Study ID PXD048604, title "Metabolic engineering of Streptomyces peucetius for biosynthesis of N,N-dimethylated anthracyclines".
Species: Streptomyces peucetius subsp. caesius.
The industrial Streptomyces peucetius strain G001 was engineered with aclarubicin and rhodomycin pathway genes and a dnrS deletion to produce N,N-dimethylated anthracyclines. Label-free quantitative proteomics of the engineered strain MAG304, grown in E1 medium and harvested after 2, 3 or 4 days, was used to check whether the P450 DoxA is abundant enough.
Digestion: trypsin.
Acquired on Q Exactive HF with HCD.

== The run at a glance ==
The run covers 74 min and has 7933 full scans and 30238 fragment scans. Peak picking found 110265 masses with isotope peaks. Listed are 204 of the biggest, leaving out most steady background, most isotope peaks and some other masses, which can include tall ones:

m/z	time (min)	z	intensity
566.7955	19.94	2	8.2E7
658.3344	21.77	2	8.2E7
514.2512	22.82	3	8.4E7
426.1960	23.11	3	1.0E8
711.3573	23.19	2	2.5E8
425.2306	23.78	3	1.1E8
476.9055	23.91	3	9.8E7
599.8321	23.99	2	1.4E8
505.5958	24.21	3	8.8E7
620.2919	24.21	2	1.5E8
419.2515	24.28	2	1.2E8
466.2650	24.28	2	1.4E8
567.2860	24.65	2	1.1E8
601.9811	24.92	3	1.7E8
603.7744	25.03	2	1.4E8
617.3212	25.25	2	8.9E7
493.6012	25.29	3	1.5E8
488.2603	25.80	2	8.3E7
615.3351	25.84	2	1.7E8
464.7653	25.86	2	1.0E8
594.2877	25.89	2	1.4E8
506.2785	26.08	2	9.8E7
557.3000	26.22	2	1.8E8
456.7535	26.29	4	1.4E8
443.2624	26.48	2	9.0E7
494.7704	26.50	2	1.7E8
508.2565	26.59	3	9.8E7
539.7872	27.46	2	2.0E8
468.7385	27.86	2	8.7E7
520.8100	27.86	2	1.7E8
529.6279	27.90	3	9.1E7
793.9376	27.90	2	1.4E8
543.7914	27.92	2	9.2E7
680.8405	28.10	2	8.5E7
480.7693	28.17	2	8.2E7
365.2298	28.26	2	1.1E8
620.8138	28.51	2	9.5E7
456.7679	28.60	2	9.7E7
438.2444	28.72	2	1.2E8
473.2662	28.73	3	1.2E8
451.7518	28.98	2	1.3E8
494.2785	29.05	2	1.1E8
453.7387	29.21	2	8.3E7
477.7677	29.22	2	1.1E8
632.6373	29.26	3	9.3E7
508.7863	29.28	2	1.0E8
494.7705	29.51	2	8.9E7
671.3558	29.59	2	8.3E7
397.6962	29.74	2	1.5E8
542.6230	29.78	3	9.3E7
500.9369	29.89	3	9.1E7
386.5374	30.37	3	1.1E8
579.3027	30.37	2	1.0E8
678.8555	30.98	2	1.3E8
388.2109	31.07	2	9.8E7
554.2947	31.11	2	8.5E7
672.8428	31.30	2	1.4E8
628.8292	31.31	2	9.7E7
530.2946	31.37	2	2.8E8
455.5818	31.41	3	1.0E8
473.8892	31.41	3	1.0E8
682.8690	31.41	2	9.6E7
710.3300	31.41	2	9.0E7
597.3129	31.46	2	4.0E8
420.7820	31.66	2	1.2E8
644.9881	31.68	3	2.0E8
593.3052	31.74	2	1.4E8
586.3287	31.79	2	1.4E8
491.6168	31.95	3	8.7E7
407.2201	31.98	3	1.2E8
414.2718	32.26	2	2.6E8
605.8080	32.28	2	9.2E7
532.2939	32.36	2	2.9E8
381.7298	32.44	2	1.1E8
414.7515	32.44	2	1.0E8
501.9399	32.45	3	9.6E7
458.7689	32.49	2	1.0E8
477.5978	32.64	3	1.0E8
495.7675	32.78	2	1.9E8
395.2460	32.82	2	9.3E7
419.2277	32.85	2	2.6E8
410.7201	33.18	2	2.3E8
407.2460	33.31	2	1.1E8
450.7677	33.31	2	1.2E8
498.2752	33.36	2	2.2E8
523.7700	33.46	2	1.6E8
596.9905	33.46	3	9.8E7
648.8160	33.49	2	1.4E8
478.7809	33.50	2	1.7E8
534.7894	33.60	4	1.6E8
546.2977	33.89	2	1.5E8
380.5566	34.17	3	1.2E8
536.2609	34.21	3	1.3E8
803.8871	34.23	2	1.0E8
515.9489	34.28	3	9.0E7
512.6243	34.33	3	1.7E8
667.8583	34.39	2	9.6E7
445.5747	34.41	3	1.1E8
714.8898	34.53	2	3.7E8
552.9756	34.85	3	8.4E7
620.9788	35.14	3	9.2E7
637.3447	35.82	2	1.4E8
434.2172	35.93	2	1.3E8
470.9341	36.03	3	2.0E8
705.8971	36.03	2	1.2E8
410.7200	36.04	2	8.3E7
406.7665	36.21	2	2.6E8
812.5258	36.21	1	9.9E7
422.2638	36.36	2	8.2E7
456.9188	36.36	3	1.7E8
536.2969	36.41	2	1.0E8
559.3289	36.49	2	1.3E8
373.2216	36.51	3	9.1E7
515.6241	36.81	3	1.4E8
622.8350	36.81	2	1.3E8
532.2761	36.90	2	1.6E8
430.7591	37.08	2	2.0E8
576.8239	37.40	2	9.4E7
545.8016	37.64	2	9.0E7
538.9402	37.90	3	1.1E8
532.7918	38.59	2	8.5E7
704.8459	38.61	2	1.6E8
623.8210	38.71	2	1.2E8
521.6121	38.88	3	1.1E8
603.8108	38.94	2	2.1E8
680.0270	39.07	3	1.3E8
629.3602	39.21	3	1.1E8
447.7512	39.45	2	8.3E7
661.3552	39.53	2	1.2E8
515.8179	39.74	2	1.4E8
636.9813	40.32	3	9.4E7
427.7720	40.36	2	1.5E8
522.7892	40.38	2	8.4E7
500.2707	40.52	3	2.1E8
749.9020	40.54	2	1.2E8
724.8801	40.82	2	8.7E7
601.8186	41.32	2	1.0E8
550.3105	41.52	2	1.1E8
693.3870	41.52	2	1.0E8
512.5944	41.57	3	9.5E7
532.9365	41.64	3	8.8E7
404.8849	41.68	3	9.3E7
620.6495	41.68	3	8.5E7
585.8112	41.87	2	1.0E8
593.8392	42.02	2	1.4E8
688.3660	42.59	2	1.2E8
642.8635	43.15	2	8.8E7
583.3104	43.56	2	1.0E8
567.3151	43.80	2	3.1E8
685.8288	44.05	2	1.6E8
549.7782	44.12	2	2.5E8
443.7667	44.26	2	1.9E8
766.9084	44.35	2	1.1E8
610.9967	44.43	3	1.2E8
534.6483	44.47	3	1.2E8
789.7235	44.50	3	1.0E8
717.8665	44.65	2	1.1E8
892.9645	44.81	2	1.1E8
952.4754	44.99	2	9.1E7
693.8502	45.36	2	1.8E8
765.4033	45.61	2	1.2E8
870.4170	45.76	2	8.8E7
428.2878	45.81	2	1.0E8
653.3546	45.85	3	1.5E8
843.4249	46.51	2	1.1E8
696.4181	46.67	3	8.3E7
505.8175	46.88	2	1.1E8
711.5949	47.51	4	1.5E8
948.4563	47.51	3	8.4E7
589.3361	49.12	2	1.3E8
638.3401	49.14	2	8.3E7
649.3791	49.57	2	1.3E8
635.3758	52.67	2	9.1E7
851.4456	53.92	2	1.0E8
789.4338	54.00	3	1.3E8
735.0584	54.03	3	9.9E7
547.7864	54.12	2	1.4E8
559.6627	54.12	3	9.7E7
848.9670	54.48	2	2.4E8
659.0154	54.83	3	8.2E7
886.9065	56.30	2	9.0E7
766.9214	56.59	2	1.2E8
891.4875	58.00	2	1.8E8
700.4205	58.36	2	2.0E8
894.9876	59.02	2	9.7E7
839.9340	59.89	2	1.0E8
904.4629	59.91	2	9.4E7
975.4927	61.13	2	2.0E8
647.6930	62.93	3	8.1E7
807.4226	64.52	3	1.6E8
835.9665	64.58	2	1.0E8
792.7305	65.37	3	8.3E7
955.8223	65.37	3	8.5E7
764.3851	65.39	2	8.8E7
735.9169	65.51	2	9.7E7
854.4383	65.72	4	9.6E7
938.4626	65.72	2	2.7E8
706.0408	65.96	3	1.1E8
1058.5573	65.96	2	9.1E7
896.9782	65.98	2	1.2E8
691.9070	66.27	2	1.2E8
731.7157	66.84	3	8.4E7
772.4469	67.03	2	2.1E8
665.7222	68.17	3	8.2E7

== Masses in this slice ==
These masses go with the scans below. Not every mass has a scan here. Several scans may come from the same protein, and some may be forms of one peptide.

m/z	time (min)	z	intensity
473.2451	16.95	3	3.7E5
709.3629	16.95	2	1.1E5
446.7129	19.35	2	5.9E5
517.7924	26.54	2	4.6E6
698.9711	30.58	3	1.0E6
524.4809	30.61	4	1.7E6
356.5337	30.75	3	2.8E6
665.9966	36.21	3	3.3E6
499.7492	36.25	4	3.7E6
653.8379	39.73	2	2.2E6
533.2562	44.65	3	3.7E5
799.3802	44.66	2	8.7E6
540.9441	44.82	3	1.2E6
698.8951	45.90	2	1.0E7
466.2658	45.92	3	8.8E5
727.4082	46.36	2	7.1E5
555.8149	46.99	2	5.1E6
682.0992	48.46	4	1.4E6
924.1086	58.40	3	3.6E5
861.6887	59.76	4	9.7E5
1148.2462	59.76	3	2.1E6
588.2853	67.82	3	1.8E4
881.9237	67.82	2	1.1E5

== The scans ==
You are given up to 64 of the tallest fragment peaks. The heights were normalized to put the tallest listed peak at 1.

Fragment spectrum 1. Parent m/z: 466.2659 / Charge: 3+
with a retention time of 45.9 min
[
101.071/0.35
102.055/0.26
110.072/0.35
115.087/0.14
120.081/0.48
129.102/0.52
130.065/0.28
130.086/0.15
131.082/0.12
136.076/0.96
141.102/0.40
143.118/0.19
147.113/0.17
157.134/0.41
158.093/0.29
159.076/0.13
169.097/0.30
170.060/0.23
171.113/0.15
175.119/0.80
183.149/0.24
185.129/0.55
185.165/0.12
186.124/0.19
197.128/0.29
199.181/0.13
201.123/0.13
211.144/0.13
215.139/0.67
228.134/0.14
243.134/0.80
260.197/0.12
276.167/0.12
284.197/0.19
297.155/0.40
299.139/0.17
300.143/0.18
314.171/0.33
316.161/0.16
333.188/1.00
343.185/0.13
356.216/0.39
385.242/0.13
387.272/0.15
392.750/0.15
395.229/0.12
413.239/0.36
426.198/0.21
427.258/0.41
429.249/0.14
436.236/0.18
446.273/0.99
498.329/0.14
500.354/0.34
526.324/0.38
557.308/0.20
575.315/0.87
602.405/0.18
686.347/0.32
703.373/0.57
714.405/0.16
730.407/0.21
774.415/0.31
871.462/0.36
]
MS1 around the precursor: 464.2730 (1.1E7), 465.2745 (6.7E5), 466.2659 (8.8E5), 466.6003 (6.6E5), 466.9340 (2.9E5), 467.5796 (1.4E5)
Annotated peaks: 175.119 is y1 +R; 276.167 is y2 +T; 333.188 is y3 +G; 446.273 is y4 +I; 575.315 is y5 +E; 703.373 is y6 +Q; 774.415 is y7 +A; 871.462 is y8 +P; 436.236 is y8++; 243.134 is b2 +LE; 356.216 is b3 +L; 427.258 is b4 +A; 526.324 is b5 +V; 158.093 is y1-NH3; 316.161 is y3-NH3; 429.249 is y4-NH3; 557.308 is y5-H2O; 686.347 is y6-NH3; 343.185 is y6-H2O++; 215.139 is a2; 498.329 is a5; 131.082 is GT-CO internal; 141.102 is PA-CO internal; 143.118 is AV-CO internal; 157.134 is LA-CO internal; 159.076 is GT internal; 169.097 is PA internal; 171.113 is AV internal; 185.129 is LA internal; 197.128 is VP internal; 284.197 is LAV internal; 297.155 is PAQ internal; 314.171 is ELA internal; 413.239 is ELAV internal; 426.198 is PAQE internal; 101.071 is imm Q; 102.055 is imm E
Candidate sequences:
#1 LELAVPAQEIGTR	99%
Protein: Putative cytochrome P450 (cyp0879, Q70AS1)

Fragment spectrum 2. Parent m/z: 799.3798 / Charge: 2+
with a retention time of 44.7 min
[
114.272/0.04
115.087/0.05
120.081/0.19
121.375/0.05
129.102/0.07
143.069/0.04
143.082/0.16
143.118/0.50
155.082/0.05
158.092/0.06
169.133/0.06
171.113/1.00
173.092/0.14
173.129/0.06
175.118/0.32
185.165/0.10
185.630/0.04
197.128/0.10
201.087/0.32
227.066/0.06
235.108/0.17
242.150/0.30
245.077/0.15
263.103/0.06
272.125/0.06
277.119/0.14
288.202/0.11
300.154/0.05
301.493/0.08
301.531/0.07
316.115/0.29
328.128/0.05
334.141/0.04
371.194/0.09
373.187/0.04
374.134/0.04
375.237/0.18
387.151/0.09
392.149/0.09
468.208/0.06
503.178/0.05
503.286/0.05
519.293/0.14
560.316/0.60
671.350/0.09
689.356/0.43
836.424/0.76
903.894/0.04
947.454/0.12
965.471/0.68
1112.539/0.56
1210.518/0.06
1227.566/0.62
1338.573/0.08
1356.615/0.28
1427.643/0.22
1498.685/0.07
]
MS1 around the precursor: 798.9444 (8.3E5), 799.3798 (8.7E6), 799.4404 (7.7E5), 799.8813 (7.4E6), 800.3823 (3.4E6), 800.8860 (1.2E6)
Annotated peaks: 175.118 is y1 +R; 288.202 is y2 +I; 375.237 is y3 +S; 503.286 is y4 +Q; 560.316 is y5 +G; 689.356 is y6 +E; 836.424 is y7 +F; 965.471 is y8 +E; 1112.539 is y9 +F; 1227.566 is y10 +D; 1356.615 is y11 +E; 1427.643 is y12 +A; 1498.685 is y13 +A; 171.113 is b2 +VA; 242.150 is b3 +A; 371.194 is b4 +E; 158.092 is y1-NH3; 671.350 is y6-H2O; 947.454 is y8-H2O; 1210.518 is y10-NH3; 468.208 is b5-H2O; 143.118 is a2; 115.087 is AA-CO internal; 143.082 is AA internal; 173.092 is AE-CO internal; 201.087 is AE internal; 227.066 is ED-H2O internal; 235.108 is DF-CO internal; 245.077 is ED internal; 263.103 is DF internal; 272.125 is AAE internal; 277.119 is FE internal; 316.115 is AED internal; 334.141 is FEG internal; 374.134 is EDF-H2O internal; 387.151 is AAED internal; 392.149 is EDF internal; 120.081 is imm F
Candidate sequences:
#1 VAAEDFEFEGQSIR	99%
Protein: Putative cytochrome P450 (cyp0879, Q70AS1)

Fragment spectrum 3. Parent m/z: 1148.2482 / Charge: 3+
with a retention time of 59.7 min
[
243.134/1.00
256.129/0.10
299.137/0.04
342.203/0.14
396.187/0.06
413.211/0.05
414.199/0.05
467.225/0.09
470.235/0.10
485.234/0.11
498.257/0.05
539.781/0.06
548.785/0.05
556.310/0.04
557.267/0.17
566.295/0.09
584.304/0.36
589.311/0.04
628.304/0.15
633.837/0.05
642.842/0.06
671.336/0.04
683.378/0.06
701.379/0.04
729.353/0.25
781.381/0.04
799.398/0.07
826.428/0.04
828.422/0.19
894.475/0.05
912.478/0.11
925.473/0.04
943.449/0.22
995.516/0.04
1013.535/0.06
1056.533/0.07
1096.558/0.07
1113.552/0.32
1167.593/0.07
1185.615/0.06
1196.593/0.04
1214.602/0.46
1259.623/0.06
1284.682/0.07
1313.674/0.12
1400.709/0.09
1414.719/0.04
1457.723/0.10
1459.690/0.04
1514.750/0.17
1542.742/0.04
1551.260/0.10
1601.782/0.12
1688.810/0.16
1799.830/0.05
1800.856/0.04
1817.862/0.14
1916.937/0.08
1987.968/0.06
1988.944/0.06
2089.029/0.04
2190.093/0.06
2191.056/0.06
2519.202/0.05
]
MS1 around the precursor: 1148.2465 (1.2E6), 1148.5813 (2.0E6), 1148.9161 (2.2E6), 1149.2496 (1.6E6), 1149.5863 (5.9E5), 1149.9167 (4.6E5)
Annotated peaks: 413.211 is y3 +HEK; 470.235 is y4 +G; 557.267 is y5 +S; 628.304 is y6 +A; 729.353 is y7 +T; 828.422 is y8 +V; 943.449 is y9 +D; 1056.533 is y10 +L; 1113.552 is y11 +G; 1214.602 is y12 +T; 1313.674 is y13 +V; 1400.709 is y14 +S; 1457.723 is y15 +G; 1514.750 is y16 +G; 1601.782 is y17 +S; 1688.810 is y18 +S; 1817.862 is y19 +E; 1916.937 is y20 +V; 1987.968 is y21 +A; 2089.029 is y22 +T; 1259.623 is y26++; 1551.260 is y33++; 243.134 is b2 +LE; 342.203 is b3 +V; 826.428 is b9; 396.187 is y3-NH3; 1196.593 is y12-H2O; 1799.830 is y19-H2O; 1414.719 is y30-H2O++; 1542.742 is y33-NH3++; 256.129 is PAS internal; 414.199 is PASGT internal; 485.234 is PASGTA internal
Candidate sequences:
#1 LEVPASGTAVSQLTTAVESSGGSVTGLDVTASGHEK	99%

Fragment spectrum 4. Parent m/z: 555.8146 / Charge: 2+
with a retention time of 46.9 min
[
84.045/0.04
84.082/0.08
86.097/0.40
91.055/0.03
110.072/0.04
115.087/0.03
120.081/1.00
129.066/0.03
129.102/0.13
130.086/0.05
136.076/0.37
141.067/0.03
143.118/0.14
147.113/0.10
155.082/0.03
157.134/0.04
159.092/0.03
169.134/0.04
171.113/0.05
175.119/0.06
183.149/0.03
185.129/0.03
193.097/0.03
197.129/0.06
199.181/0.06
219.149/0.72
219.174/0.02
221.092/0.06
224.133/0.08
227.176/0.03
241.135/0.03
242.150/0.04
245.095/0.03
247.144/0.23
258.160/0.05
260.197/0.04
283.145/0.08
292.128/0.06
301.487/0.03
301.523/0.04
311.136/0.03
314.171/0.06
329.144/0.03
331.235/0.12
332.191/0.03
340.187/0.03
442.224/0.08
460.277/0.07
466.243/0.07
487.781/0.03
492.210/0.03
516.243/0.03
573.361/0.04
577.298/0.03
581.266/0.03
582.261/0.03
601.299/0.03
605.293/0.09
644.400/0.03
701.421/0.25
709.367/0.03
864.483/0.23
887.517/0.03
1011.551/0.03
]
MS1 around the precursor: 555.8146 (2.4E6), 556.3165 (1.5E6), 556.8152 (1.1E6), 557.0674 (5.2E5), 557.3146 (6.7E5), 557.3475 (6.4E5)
Annotated peaks: 147.113 is y1 +K; 260.197 is y2 +I; 331.235 is y3 +A; 460.277 is y4 +E; 573.361 is y5 +I; 644.400 is y6 +A; 701.421 is y7 +G; 864.483 is y8 +Y; 1011.551 is y9 +F; 247.144 is b2 +VF; 129.102 is y1-H2O; 130.086 is y1-NH3; 219.149 is a2; 129.066 is GA internal; 157.134 is AI-CO internal; 185.129 is AI internal; 193.097 is YG-CO internal; 221.092 is YG internal; 242.150 is GAI internal; 292.128 is YGA internal; 314.171 is AIE internal; 84.045 is imm E-H2O; 84.082 is imm K-NH3; 86.097 is imm L/I; 120.081 is imm F; 136.076 is imm Y
Candidate sequences:
#1 VFYGAIEAIK	99%

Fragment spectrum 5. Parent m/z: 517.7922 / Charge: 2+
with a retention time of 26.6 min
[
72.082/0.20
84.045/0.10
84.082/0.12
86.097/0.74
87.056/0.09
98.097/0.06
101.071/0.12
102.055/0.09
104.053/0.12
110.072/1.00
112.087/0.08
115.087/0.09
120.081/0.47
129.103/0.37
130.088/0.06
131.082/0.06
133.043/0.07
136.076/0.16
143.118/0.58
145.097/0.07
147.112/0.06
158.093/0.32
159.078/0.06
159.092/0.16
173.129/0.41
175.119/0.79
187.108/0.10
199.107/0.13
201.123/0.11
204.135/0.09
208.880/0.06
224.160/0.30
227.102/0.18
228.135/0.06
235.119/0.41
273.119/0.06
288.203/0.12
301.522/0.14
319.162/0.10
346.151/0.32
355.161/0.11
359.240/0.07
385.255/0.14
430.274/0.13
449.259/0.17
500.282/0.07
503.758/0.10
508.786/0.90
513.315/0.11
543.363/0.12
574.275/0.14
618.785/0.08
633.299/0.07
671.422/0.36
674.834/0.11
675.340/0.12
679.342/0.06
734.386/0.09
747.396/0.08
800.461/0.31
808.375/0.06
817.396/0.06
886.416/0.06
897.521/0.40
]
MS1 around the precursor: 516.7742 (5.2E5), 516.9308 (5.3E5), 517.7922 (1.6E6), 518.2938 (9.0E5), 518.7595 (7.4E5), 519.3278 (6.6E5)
Annotated peaks: 175.119 is y1 +R; 288.203 is y2 +L; 359.240 is y3 +A; 430.274 is y4 +A; 543.363 is y5 +L; 671.422 is y6 +Q; 800.461 is y7 +E; 897.521 is y8 +P; 449.259 is y8++; 235.119 is b2 +HP; 158.093 is y1-NH3; 346.151 is b3-H2O; 508.786 is p-H2O++; 199.107 is PE-CO internal; 227.102 is PE internal; 355.161 is PEQ internal; 84.045 is imm E-H2O; 86.097 is imm L/I; 101.071 is imm Q; 102.055 is imm E; 110.072 is imm H; 112.087 is imm R-NH3
Candidate sequences:
#1 HPEQLAALR	99%
Protein: Putative cytochrome P450 (cyp0879, Q70AS1)

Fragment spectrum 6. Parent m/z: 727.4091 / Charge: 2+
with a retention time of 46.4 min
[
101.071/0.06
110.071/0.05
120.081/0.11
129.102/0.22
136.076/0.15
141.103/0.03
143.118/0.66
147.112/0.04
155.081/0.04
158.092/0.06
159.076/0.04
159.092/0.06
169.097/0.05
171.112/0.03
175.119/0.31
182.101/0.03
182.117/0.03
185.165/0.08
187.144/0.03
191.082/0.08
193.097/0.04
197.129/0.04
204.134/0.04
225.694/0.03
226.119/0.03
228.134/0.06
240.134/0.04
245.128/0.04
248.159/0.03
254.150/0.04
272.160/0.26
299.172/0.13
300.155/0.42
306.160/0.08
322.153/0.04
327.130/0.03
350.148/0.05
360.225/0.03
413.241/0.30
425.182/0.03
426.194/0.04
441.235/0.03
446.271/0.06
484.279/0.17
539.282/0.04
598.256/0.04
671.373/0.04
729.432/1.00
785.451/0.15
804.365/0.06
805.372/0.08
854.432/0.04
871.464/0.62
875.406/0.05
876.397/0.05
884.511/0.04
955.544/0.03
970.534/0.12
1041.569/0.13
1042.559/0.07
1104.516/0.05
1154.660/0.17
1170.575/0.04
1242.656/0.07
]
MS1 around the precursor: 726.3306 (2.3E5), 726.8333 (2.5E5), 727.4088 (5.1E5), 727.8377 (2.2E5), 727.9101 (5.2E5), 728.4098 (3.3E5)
Relative to scan 1, the neutral mass is about 57.03 Da heavier. The peaks in common include that scan's y1, y4 and y8. Shifted by that mass: that scan's b2 to 300.155, b3 to 413.241, b4 to 484.279.
Annotated peaks: 175.119 is y1 +R; 446.271 is y4 +IGT; 871.464 is y8; 970.534 is y9 +V; 1041.569 is y10 +A; 1154.660 is y11 +L; 171.112 is b1 +(+57.02)-L; 300.155 is b2 +E; 413.241 is b3 +L; 484.279 is b4 +A; 158.092 is y1-NH3; 854.432 is y8-NH3; 143.118 is a1; 272.160 is a2; 141.103 is PA-CO internal; 159.076 is GT internal; 169.097 is PA internal; 197.129 is VP internal; 539.282 is PAQEI internal; 101.071 is imm Q
Candidate sequences:
#1 (+57.02)-LELAVPAQEIGTR	85%
Protein: Putative cytochrome P450 (cyp0879, Q70AS1)

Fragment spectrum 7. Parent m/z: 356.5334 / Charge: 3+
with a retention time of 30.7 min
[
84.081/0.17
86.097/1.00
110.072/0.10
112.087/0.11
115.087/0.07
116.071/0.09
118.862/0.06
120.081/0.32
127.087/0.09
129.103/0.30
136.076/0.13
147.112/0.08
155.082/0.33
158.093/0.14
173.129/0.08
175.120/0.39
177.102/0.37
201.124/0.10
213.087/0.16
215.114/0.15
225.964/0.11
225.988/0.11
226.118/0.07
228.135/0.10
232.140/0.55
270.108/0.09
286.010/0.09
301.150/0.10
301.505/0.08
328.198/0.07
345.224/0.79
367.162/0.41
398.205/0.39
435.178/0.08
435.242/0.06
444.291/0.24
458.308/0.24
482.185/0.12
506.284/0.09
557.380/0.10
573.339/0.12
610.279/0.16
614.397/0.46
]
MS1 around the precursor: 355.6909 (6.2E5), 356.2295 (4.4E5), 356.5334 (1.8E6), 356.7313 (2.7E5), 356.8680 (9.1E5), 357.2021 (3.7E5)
Annotated peaks: 175.120 is y1 +R; 232.140 is y2 +G; 345.224 is y3 +L; 458.308 is y4 +I; 573.339 is y5 +D; 398.205 is b4; 610.279 is b6 +PD; 158.093 is y1-NH3; 215.114 is y2-NH3; 328.198 is y3-NH3; 226.118 is b2-H2O; 127.087 is PG-CO internal; 155.082 is PG internal; 213.087 is DP internal; 270.108 is DPG internal; 367.162 is DPGP internal; 84.081 is imm K-NH3; 86.097 is imm L/I; 112.087 is imm R-NH3
Candidate sequences:
#1 KDPGPDILGR	99%
Protein: Putative cytochrome P450 (cyp0879, Q70AS1)

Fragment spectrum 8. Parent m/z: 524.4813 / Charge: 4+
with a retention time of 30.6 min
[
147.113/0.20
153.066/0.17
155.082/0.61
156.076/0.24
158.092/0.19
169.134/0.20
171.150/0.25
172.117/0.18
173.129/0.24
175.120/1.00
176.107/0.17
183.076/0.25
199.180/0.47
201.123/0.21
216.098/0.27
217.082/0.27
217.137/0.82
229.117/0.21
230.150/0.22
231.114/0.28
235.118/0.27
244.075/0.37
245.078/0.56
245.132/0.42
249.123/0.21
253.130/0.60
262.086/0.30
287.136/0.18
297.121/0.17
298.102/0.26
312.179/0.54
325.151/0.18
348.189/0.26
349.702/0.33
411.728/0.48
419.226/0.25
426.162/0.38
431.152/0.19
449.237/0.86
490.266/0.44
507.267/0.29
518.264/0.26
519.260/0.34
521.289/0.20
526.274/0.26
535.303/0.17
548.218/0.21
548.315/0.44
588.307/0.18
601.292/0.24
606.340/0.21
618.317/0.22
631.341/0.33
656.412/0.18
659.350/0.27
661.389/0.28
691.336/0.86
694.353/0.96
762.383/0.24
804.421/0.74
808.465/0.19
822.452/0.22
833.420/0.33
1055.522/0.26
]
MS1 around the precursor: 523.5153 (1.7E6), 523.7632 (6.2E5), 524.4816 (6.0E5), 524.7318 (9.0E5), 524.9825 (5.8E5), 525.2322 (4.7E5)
Annotated peaks: 175.120 is y1 +R; 312.179 is y2 +H; 449.237 is y3 +H; 548.315 is y4 +V; 661.389 is y5 +L; 808.465 is y6 +F; 1055.522 is y8 +SC(+57.02); 158.092 is y1-NH3; 519.260 is y8-H2O++
Candidate sequences:
#1 QQDEFTC(+57.02)MSC(+57.02)FLVHHR	90%

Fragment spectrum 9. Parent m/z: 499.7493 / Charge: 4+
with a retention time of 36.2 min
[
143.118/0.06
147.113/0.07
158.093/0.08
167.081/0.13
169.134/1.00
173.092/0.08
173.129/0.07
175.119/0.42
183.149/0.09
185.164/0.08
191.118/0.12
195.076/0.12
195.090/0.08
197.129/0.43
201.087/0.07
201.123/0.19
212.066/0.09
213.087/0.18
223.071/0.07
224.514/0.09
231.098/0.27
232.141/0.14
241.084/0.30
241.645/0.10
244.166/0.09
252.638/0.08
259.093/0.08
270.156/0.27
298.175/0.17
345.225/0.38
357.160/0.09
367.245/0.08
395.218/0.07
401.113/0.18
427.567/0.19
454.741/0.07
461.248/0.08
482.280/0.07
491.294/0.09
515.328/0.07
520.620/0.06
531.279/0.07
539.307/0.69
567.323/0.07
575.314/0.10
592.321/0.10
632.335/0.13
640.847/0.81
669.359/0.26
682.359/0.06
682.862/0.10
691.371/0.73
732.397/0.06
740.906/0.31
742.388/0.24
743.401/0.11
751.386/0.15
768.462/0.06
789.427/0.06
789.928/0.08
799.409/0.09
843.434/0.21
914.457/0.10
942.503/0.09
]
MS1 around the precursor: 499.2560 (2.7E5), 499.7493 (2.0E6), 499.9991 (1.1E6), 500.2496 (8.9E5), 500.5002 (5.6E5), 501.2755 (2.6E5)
Annotated peaks: 175.119 is y1 +R; 232.141 is y2 +G; 345.225 is y3 +L; 482.280 is y4 +H; 241.645 is y4++; 539.307 is y5 +G; 270.156 is y5++; 751.386 is y7 +PD; 914.457 is y8 +Y; 592.321 is y10++ +LR; 395.218 is y10+++; 640.847 is y11++ +P; 427.567 is y11+++; 691.371 is y12++ +T; 461.248 is y12+++; 740.906 is y13++ +V; 789.427 is y14++ +P; 259.093 is b2 +EE; 158.093 is y1-NH3; 632.335 is y11-NH3++; 682.862 is y12-NH3++; 732.397 is y13-NH3++; 241.084 is b2-H2O; 401.113 is b3-H2O; 231.098 is a2; 169.134 is PV-CO internal; 173.129 is VT-CO internal; 195.090 is GH internal; 197.129 is PV internal; 201.123 is VT internal; 213.087 is PD internal; 298.175 is PVT internal; 357.160 is C(+57.02)PV internal; 367.245 is PLR internal; 742.388 is PLRYPD internal; 789.928 is y14++ isotope
Candidate sequences:
#1 EEC(+57.02)PVTPLRYPDGHLGR	99%
Protein: Putative cytochrome P450 (cyp0879, Q70AS1)

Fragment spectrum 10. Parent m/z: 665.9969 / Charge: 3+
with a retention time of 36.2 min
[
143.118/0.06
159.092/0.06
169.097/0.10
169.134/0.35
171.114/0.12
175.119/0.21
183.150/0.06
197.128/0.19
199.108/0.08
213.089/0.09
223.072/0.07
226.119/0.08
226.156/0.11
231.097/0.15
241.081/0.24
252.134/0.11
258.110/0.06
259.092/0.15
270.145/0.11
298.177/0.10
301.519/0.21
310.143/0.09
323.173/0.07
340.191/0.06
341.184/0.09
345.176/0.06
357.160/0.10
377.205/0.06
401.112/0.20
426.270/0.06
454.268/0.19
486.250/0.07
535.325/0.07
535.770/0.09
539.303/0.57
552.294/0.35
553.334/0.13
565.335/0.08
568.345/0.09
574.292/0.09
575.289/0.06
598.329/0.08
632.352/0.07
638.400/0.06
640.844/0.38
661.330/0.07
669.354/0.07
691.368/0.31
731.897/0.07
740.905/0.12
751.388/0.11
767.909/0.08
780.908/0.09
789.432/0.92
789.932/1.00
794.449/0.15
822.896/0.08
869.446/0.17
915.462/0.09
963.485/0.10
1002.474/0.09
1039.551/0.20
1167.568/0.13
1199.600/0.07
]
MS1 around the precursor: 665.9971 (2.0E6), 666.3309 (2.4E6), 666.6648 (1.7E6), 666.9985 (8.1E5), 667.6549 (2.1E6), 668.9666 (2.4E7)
Same neutral mass as scan 9, in a different charge state and at about the same time. Recurring here: scan 9's b2, y1, y5, y7, y11++, y12++, y13++ and y14++.
Annotated peaks: 175.119 is y1 +R; 539.303 is y5; 751.388 is y7 +PD; 535.770 is y9++ +RY; 640.844 is y11++ +PL; 691.368 is y12++ +T; 740.905 is y13++ +V; 789.432 is y14++ +P; 869.446 is y15++ +C(+57.02); 259.092 is b2 +EE; 731.897 is y13-H2O++; 780.908 is y14-NH3++; 241.081 is b2-H2O; 401.112 is b3-H2O; 231.097 is a2; 298.177 is PVT internal; 357.160 is C(+57.02)PV internal; 789.932 is y14++ isotope
Candidate sequences:
#1 EEC(+57.02)PVTPLRYPDGHLGR	99%
Protein: Putative cytochrome P450 (cyp0879, Q70AS1)

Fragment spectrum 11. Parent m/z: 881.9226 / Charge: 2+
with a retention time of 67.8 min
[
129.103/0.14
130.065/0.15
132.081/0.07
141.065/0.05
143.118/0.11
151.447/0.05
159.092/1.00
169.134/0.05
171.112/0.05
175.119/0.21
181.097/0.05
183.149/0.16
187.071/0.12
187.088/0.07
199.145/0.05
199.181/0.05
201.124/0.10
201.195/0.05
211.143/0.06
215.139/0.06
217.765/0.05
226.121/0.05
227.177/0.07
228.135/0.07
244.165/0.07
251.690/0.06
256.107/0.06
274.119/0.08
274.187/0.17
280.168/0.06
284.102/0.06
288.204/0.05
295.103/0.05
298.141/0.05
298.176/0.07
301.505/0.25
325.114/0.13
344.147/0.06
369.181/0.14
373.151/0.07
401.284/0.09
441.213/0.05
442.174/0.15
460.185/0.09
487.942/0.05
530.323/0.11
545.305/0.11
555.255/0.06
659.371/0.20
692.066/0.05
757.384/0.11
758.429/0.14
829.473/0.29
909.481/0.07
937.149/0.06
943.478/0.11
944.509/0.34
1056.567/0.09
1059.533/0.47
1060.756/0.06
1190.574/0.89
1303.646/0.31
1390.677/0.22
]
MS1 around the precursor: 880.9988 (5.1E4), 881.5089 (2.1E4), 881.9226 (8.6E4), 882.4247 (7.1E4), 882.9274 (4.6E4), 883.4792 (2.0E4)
Annotated peaks: 175.119 is y1 +R; 288.204 is y2 +L; 401.284 is y3 +L; 530.323 is y4 +E; 659.371 is y5 +E; 758.429 is y6 +V; 829.473 is y7 +A; 944.509 is y8 +D; 1059.533 is y9 +D; 1190.574 is y10 +M; 1303.646 is y11 +L; 1390.677 is y12 +S; 187.071 is b2 +AD; 373.151 is b3 +W; 460.185 is b4 +S; 442.174 is b4-H2O; 555.255 is b5-H2O; 143.118 is AV-CO internal; 171.112 is AV internal; 199.181 is LL-CO internal; 201.124 is SL internal; 227.177 is LL internal; 256.107 is WS-H2O internal; 274.119 is WS internal; 159.092 is imm W
Candidate sequences:
#1 ADWSLMDDAVEELLR	99%
Protein: Putative cytochrome P450 (cyp0879, Q70AS1)

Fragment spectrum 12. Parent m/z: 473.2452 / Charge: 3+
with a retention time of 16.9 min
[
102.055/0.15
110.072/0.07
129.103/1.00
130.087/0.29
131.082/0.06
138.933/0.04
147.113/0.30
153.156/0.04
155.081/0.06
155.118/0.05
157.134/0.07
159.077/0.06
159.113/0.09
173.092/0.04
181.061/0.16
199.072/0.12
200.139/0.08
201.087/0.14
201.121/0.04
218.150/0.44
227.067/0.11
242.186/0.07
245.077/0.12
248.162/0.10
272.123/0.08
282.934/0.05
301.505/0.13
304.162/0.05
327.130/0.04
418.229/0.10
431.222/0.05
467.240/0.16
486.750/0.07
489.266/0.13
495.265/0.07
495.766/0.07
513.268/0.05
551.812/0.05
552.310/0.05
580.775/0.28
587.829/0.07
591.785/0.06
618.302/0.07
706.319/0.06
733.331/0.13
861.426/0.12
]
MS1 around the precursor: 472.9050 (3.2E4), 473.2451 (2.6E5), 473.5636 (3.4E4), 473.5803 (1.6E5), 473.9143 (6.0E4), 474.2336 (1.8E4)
Annotated peaks: 147.113 is y1 +K; 218.150 is y2 +A; 418.229 is y4 +AE; 489.266 is y5 +A; 618.302 is y6 +E; 733.331 is y7 +D; 861.426 is y8 +K; 431.222 is y8++; 495.265 is y9++ +K; 551.812 is y10++ +L; 245.077 is b2 +ED; 129.103 is y1-H2O; 130.087 is y1-NH3; 200.139 is y2-H2O; 201.121 is y2-NH3; 486.750 is y9-NH3++; 227.067 is b2-H2O; 591.785 is b11-H2O++; 102.055 is a1; 467.240 is p-H2O+++; 173.092 is EA-CO internal; 201.087 is EA internal; 242.186 is LK internal; 272.123 is EAA internal; 495.766 is y9++ isotope; 552.310 is y10++ isotope
Candidate sequences:
#1 EDALKKDEAAEAK	99%

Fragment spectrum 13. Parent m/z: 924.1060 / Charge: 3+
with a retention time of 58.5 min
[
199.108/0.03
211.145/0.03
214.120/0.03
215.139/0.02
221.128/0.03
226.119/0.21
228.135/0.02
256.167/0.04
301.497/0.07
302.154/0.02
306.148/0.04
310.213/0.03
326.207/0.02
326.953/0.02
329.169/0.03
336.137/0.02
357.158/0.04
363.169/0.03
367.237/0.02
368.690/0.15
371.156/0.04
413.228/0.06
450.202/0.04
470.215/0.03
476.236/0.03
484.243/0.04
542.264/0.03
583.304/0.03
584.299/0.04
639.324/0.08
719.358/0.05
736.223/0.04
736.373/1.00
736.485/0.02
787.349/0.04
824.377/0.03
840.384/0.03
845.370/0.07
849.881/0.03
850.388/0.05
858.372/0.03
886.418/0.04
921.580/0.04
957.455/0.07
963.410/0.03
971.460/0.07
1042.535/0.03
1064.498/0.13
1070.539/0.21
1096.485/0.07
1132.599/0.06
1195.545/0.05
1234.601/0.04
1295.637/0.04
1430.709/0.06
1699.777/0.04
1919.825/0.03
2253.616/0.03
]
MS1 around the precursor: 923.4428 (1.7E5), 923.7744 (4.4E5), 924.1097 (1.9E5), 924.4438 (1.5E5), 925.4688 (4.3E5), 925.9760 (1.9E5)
Annotated peaks: 413.228 is y3 +HTR; 542.264 is y4 +E; 639.324 is y5 +P; 736.373 is y6 +P; 368.690 is y6++; 1096.485 is y9 +NMD; 1195.545 is y10 +V; 849.881 is y15++; 470.215 is b5; 583.304 is b6 +L; 886.418 is b9 +STD; 957.455 is b10 +A; 1070.539 is b11 +L; 1295.637 is b14 +PAG; 719.358 is y6-NH3; 1042.535 is a11; 211.145 is LP internal; 214.120 is VN internal; 226.119 is PAG internal; 336.137 is GMF internal; 357.158 is PAGM internal; 371.156 is PGSE internal; 484.243 is PGSEL internal; 850.388 is y15++ isotope
Candidate sequences:
#1 VPGSELSTDALPAGMFVNMDPPEHTR at M+2	85%
Protein: Putative cytochrome P450 (cyp0879, Q70AS1)

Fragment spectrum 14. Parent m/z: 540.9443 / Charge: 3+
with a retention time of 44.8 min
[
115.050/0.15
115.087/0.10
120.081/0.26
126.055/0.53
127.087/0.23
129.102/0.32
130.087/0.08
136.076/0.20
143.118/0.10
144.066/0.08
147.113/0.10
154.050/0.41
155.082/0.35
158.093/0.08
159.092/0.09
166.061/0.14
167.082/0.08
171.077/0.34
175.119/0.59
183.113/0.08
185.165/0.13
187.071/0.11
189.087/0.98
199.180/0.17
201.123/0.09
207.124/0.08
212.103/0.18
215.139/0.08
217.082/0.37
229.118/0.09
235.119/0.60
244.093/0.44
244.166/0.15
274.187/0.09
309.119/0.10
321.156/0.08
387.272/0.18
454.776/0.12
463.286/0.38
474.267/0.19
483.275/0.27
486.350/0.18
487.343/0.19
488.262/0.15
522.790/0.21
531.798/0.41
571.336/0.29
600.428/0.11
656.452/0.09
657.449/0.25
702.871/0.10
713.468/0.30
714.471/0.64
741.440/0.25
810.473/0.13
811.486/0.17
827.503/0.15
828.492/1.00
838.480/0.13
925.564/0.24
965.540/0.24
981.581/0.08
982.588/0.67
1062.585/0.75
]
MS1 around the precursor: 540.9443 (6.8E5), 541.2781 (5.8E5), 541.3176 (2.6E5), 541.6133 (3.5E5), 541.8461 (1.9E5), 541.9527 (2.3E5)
Annotated peaks: 175.119 is y1 +R; 571.336 is y4 +PLW; 741.440 is y6 +GL; 965.540 is y8 +HS; 483.275 is y8++; 1062.585 is y9 +P; 531.798 is y9++; 702.871 is y13++; 217.082 is b2 +SE; 158.093 is y1-NH3; 810.473 is y7-H2O; 474.267 is y8-H2O++; 522.790 is y9-H2O++; 189.087 is a2; 244.093 is EGG internal; 159.092 is imm W
Candidate sequences:
#1 SEGGEVPHSGLPLWR	90%

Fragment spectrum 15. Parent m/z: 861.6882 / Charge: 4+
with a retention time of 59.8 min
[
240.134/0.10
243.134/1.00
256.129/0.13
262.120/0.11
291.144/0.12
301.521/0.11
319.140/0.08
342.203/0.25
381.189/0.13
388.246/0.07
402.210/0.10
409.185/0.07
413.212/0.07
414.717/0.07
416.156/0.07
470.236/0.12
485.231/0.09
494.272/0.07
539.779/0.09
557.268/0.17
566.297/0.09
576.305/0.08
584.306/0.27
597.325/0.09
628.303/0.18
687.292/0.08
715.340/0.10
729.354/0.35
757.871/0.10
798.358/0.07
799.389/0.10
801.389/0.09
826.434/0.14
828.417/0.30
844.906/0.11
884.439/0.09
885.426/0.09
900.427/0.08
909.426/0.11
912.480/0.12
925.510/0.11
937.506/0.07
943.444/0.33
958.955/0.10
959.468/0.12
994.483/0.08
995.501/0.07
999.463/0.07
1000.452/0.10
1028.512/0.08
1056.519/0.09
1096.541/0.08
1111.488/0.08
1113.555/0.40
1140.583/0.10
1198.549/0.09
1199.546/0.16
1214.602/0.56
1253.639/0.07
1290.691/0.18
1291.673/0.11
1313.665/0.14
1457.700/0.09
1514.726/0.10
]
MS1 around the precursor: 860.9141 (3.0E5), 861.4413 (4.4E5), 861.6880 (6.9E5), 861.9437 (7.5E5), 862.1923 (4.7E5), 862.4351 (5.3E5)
Annotated peaks: 413.212 is y3 +HEK; 470.236 is y4 +G; 557.268 is y5 +S; 628.303 is y6 +A; 729.354 is y7 +T; 828.417 is y8 +V; 414.717 is y8++; 943.444 is y9 +D; 1056.519 is y10 +L; 1113.555 is y11 +G; 1214.602 is y12 +T; 1313.665 is y13 +V; 1457.700 is y15 +GS; 1514.726 is y16 +G; 757.871 is y16++; 801.389 is y17++ +S; 844.906 is y18++ +S; 909.426 is y19++ +E; 958.955 is y20++ +V; 994.483 is y21++ +A; 243.134 is b2 +LE; 342.203 is b3 +V; 597.325 is b6 +PAS; 826.434 is b9 +GTA; 925.510 is b10 +V; 1140.583 is b12 +SQ; 1096.541 is y11-NH3; 900.427 is y19-H2O++; 256.129 is PAS internal; 485.231 is PASGTA internal
Candidate sequences:
#1 LEVPASGTAVSQLTTAVESSGGSVTGLDVTASGHEK at M+1	99%

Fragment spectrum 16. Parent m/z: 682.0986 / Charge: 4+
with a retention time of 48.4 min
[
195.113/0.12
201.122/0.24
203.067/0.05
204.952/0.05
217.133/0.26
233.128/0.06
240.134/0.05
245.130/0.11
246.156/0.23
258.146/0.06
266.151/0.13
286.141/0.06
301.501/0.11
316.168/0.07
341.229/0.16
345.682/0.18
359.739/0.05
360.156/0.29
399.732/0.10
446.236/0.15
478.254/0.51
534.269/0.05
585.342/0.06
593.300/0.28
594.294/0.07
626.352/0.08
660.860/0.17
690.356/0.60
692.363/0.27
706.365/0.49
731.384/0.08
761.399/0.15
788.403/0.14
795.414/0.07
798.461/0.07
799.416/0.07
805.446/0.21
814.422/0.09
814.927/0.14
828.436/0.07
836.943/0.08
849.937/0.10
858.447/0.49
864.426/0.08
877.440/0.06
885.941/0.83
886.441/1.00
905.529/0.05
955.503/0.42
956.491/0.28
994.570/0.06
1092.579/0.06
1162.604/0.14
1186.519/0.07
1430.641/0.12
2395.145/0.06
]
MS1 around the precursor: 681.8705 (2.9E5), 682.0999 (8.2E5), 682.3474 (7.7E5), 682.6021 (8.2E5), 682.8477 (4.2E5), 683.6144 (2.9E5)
Annotated peaks: 246.156 is y2 +AR; 446.236 is y4 +AE; 593.300 is y5 +F; 690.356 is y6 +P; 345.682 is y6++; 761.399 is y7 +A; 858.447 is y8 +P; 955.503 is y9 +P; 478.254 is y9++; 341.229 is b3 +LAR; 626.352 is b12++; 706.365 is b13++ +C(+57.02); 885.941 is b16++ +PFD; 195.113 is PP internal; 217.133 is PF-CO internal; 245.130 is PF internal; 266.151 is PPA internal; 316.168 is APF internal; 360.156 is PFD internal; 886.441 is b16++ isotope
Candidate sequences:
#1 LARPFPTARPSGC(+57.02)PFDPPAPFAEAR	99%
Protein: Putative cytochrome P450 (cyp0879, Q70AS1)

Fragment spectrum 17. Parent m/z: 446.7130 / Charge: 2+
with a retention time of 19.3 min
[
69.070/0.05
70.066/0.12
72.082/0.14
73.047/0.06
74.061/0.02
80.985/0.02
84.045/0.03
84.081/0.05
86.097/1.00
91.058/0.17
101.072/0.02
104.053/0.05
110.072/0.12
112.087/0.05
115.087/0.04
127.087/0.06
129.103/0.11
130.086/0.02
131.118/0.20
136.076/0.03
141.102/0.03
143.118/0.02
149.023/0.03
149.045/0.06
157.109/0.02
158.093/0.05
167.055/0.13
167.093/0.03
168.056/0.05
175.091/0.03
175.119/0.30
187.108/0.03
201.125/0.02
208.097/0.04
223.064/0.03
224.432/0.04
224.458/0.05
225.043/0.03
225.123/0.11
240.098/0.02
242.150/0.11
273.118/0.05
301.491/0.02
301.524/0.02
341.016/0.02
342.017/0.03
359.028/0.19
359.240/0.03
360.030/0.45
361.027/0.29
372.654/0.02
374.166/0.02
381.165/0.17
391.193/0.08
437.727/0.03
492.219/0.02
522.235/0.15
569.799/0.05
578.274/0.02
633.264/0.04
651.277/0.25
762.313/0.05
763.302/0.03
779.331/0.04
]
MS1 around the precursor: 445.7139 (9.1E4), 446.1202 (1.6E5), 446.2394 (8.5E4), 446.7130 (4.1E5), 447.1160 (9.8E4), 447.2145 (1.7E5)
Annotated peaks: 175.119 is y1 +R; 391.193 is y3 +TD; 522.235 is y4 +M; 651.277 is y5 +E; 779.331 is y6 +Q; 242.150 is b2 +IQ; 157.109 is y1-H2O; 158.093 is y1-NH3; 273.118 is y2-NH3; 374.166 is y3-NH3; 633.264 is y5-H2O; 762.313 is y6-NH3; 381.165 is y6-H2O++; 225.123 is b2-NH3; 74.061 is imm T; 84.045 is imm E-H2O; 86.097 is imm L/I; 101.072 is imm Q; 104.053 is imm M; 112.087 is imm R-NH3
Candidate sequences:
#1 IQEMTDR	99%
Protein: Putative cytochrome P450 (cyp0879, Q70AS1)

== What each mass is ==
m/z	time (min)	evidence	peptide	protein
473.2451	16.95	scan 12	EDALKKDEAAEAK	-
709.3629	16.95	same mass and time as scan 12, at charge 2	EDALKKDEAAEAK	-
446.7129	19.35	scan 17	IQEMTDR	Putative cytochrome P450 (Q70AS1)
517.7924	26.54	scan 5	HPEQLAALR	Putative cytochrome P450 (Q70AS1)
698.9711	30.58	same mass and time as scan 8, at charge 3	QQDEFTC(+57.02)MSC(+57.02)FLVHHR	-
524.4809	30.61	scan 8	QQDEFTC(+57.02)MSC(+57.02)FLVHHR	-
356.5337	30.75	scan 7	KDPGPDILGR	Putative cytochrome P450 (Q70AS1)
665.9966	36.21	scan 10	EEC(+57.02)PVTPLRYPDGHLGR	Putative cytochrome P450 (Q70AS1)
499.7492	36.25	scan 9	EEC(+57.02)PVTPLRYPDGHLGR	Putative cytochrome P450 (Q70AS1)
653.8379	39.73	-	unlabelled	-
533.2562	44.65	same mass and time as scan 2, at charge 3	VAAEDFEFEGQSIR	Putative cytochrome P450 (Q70AS1)
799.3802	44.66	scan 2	VAAEDFEFEGQSIR	Putative cytochrome P450 (Q70AS1)
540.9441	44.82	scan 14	SEGGEVPHSGLPLWR	-
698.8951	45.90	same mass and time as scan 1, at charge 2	LELAVPAQEIGTR	Putative cytochrome P450 (Q70AS1)
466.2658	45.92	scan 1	LELAVPAQEIGTR	Putative cytochrome P450 (Q70AS1)
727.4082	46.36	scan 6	(+57.02)-LELAVPAQEIGTR	Putative cytochrome P450 (Q70AS1)
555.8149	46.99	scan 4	VFYGAIEAIK	-
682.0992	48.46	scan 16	LARPFPTARPSGC(+57.02)PFDPPAPFAEAR	Putative cytochrome P450 (Q70AS1)
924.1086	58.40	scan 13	VPGSELSTDALPAGMFVNMDPPEHTR at M+2	Putative cytochrome P450 (Q70AS1)
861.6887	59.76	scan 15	LEVPASGTAVSQLTTAVESSGGSVTGLDVTASGHEK at M+1	-
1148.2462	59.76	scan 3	LEVPASGTAVSQLTTAVESSGGSVTGLDVTASGHEK	-
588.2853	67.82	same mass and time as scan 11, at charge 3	ADWSLMDDAVEELLR	Putative cytochrome P450 (Q70AS1)
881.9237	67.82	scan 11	ADWSLMDDAVEELLR	Putative cytochrome P450 (Q70AS1)

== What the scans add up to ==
- Scans 1, 2, 5, 6, 7, 9, 10, 11, 13, 16 and 17: 9 peptides of Putative cytochrome P450 (cyp0879, Q70AS1). These scans cover residues 11-52, 82-107, 128-134, 212-221, 262-285, 297-310 and 378-390 of its 405 residues.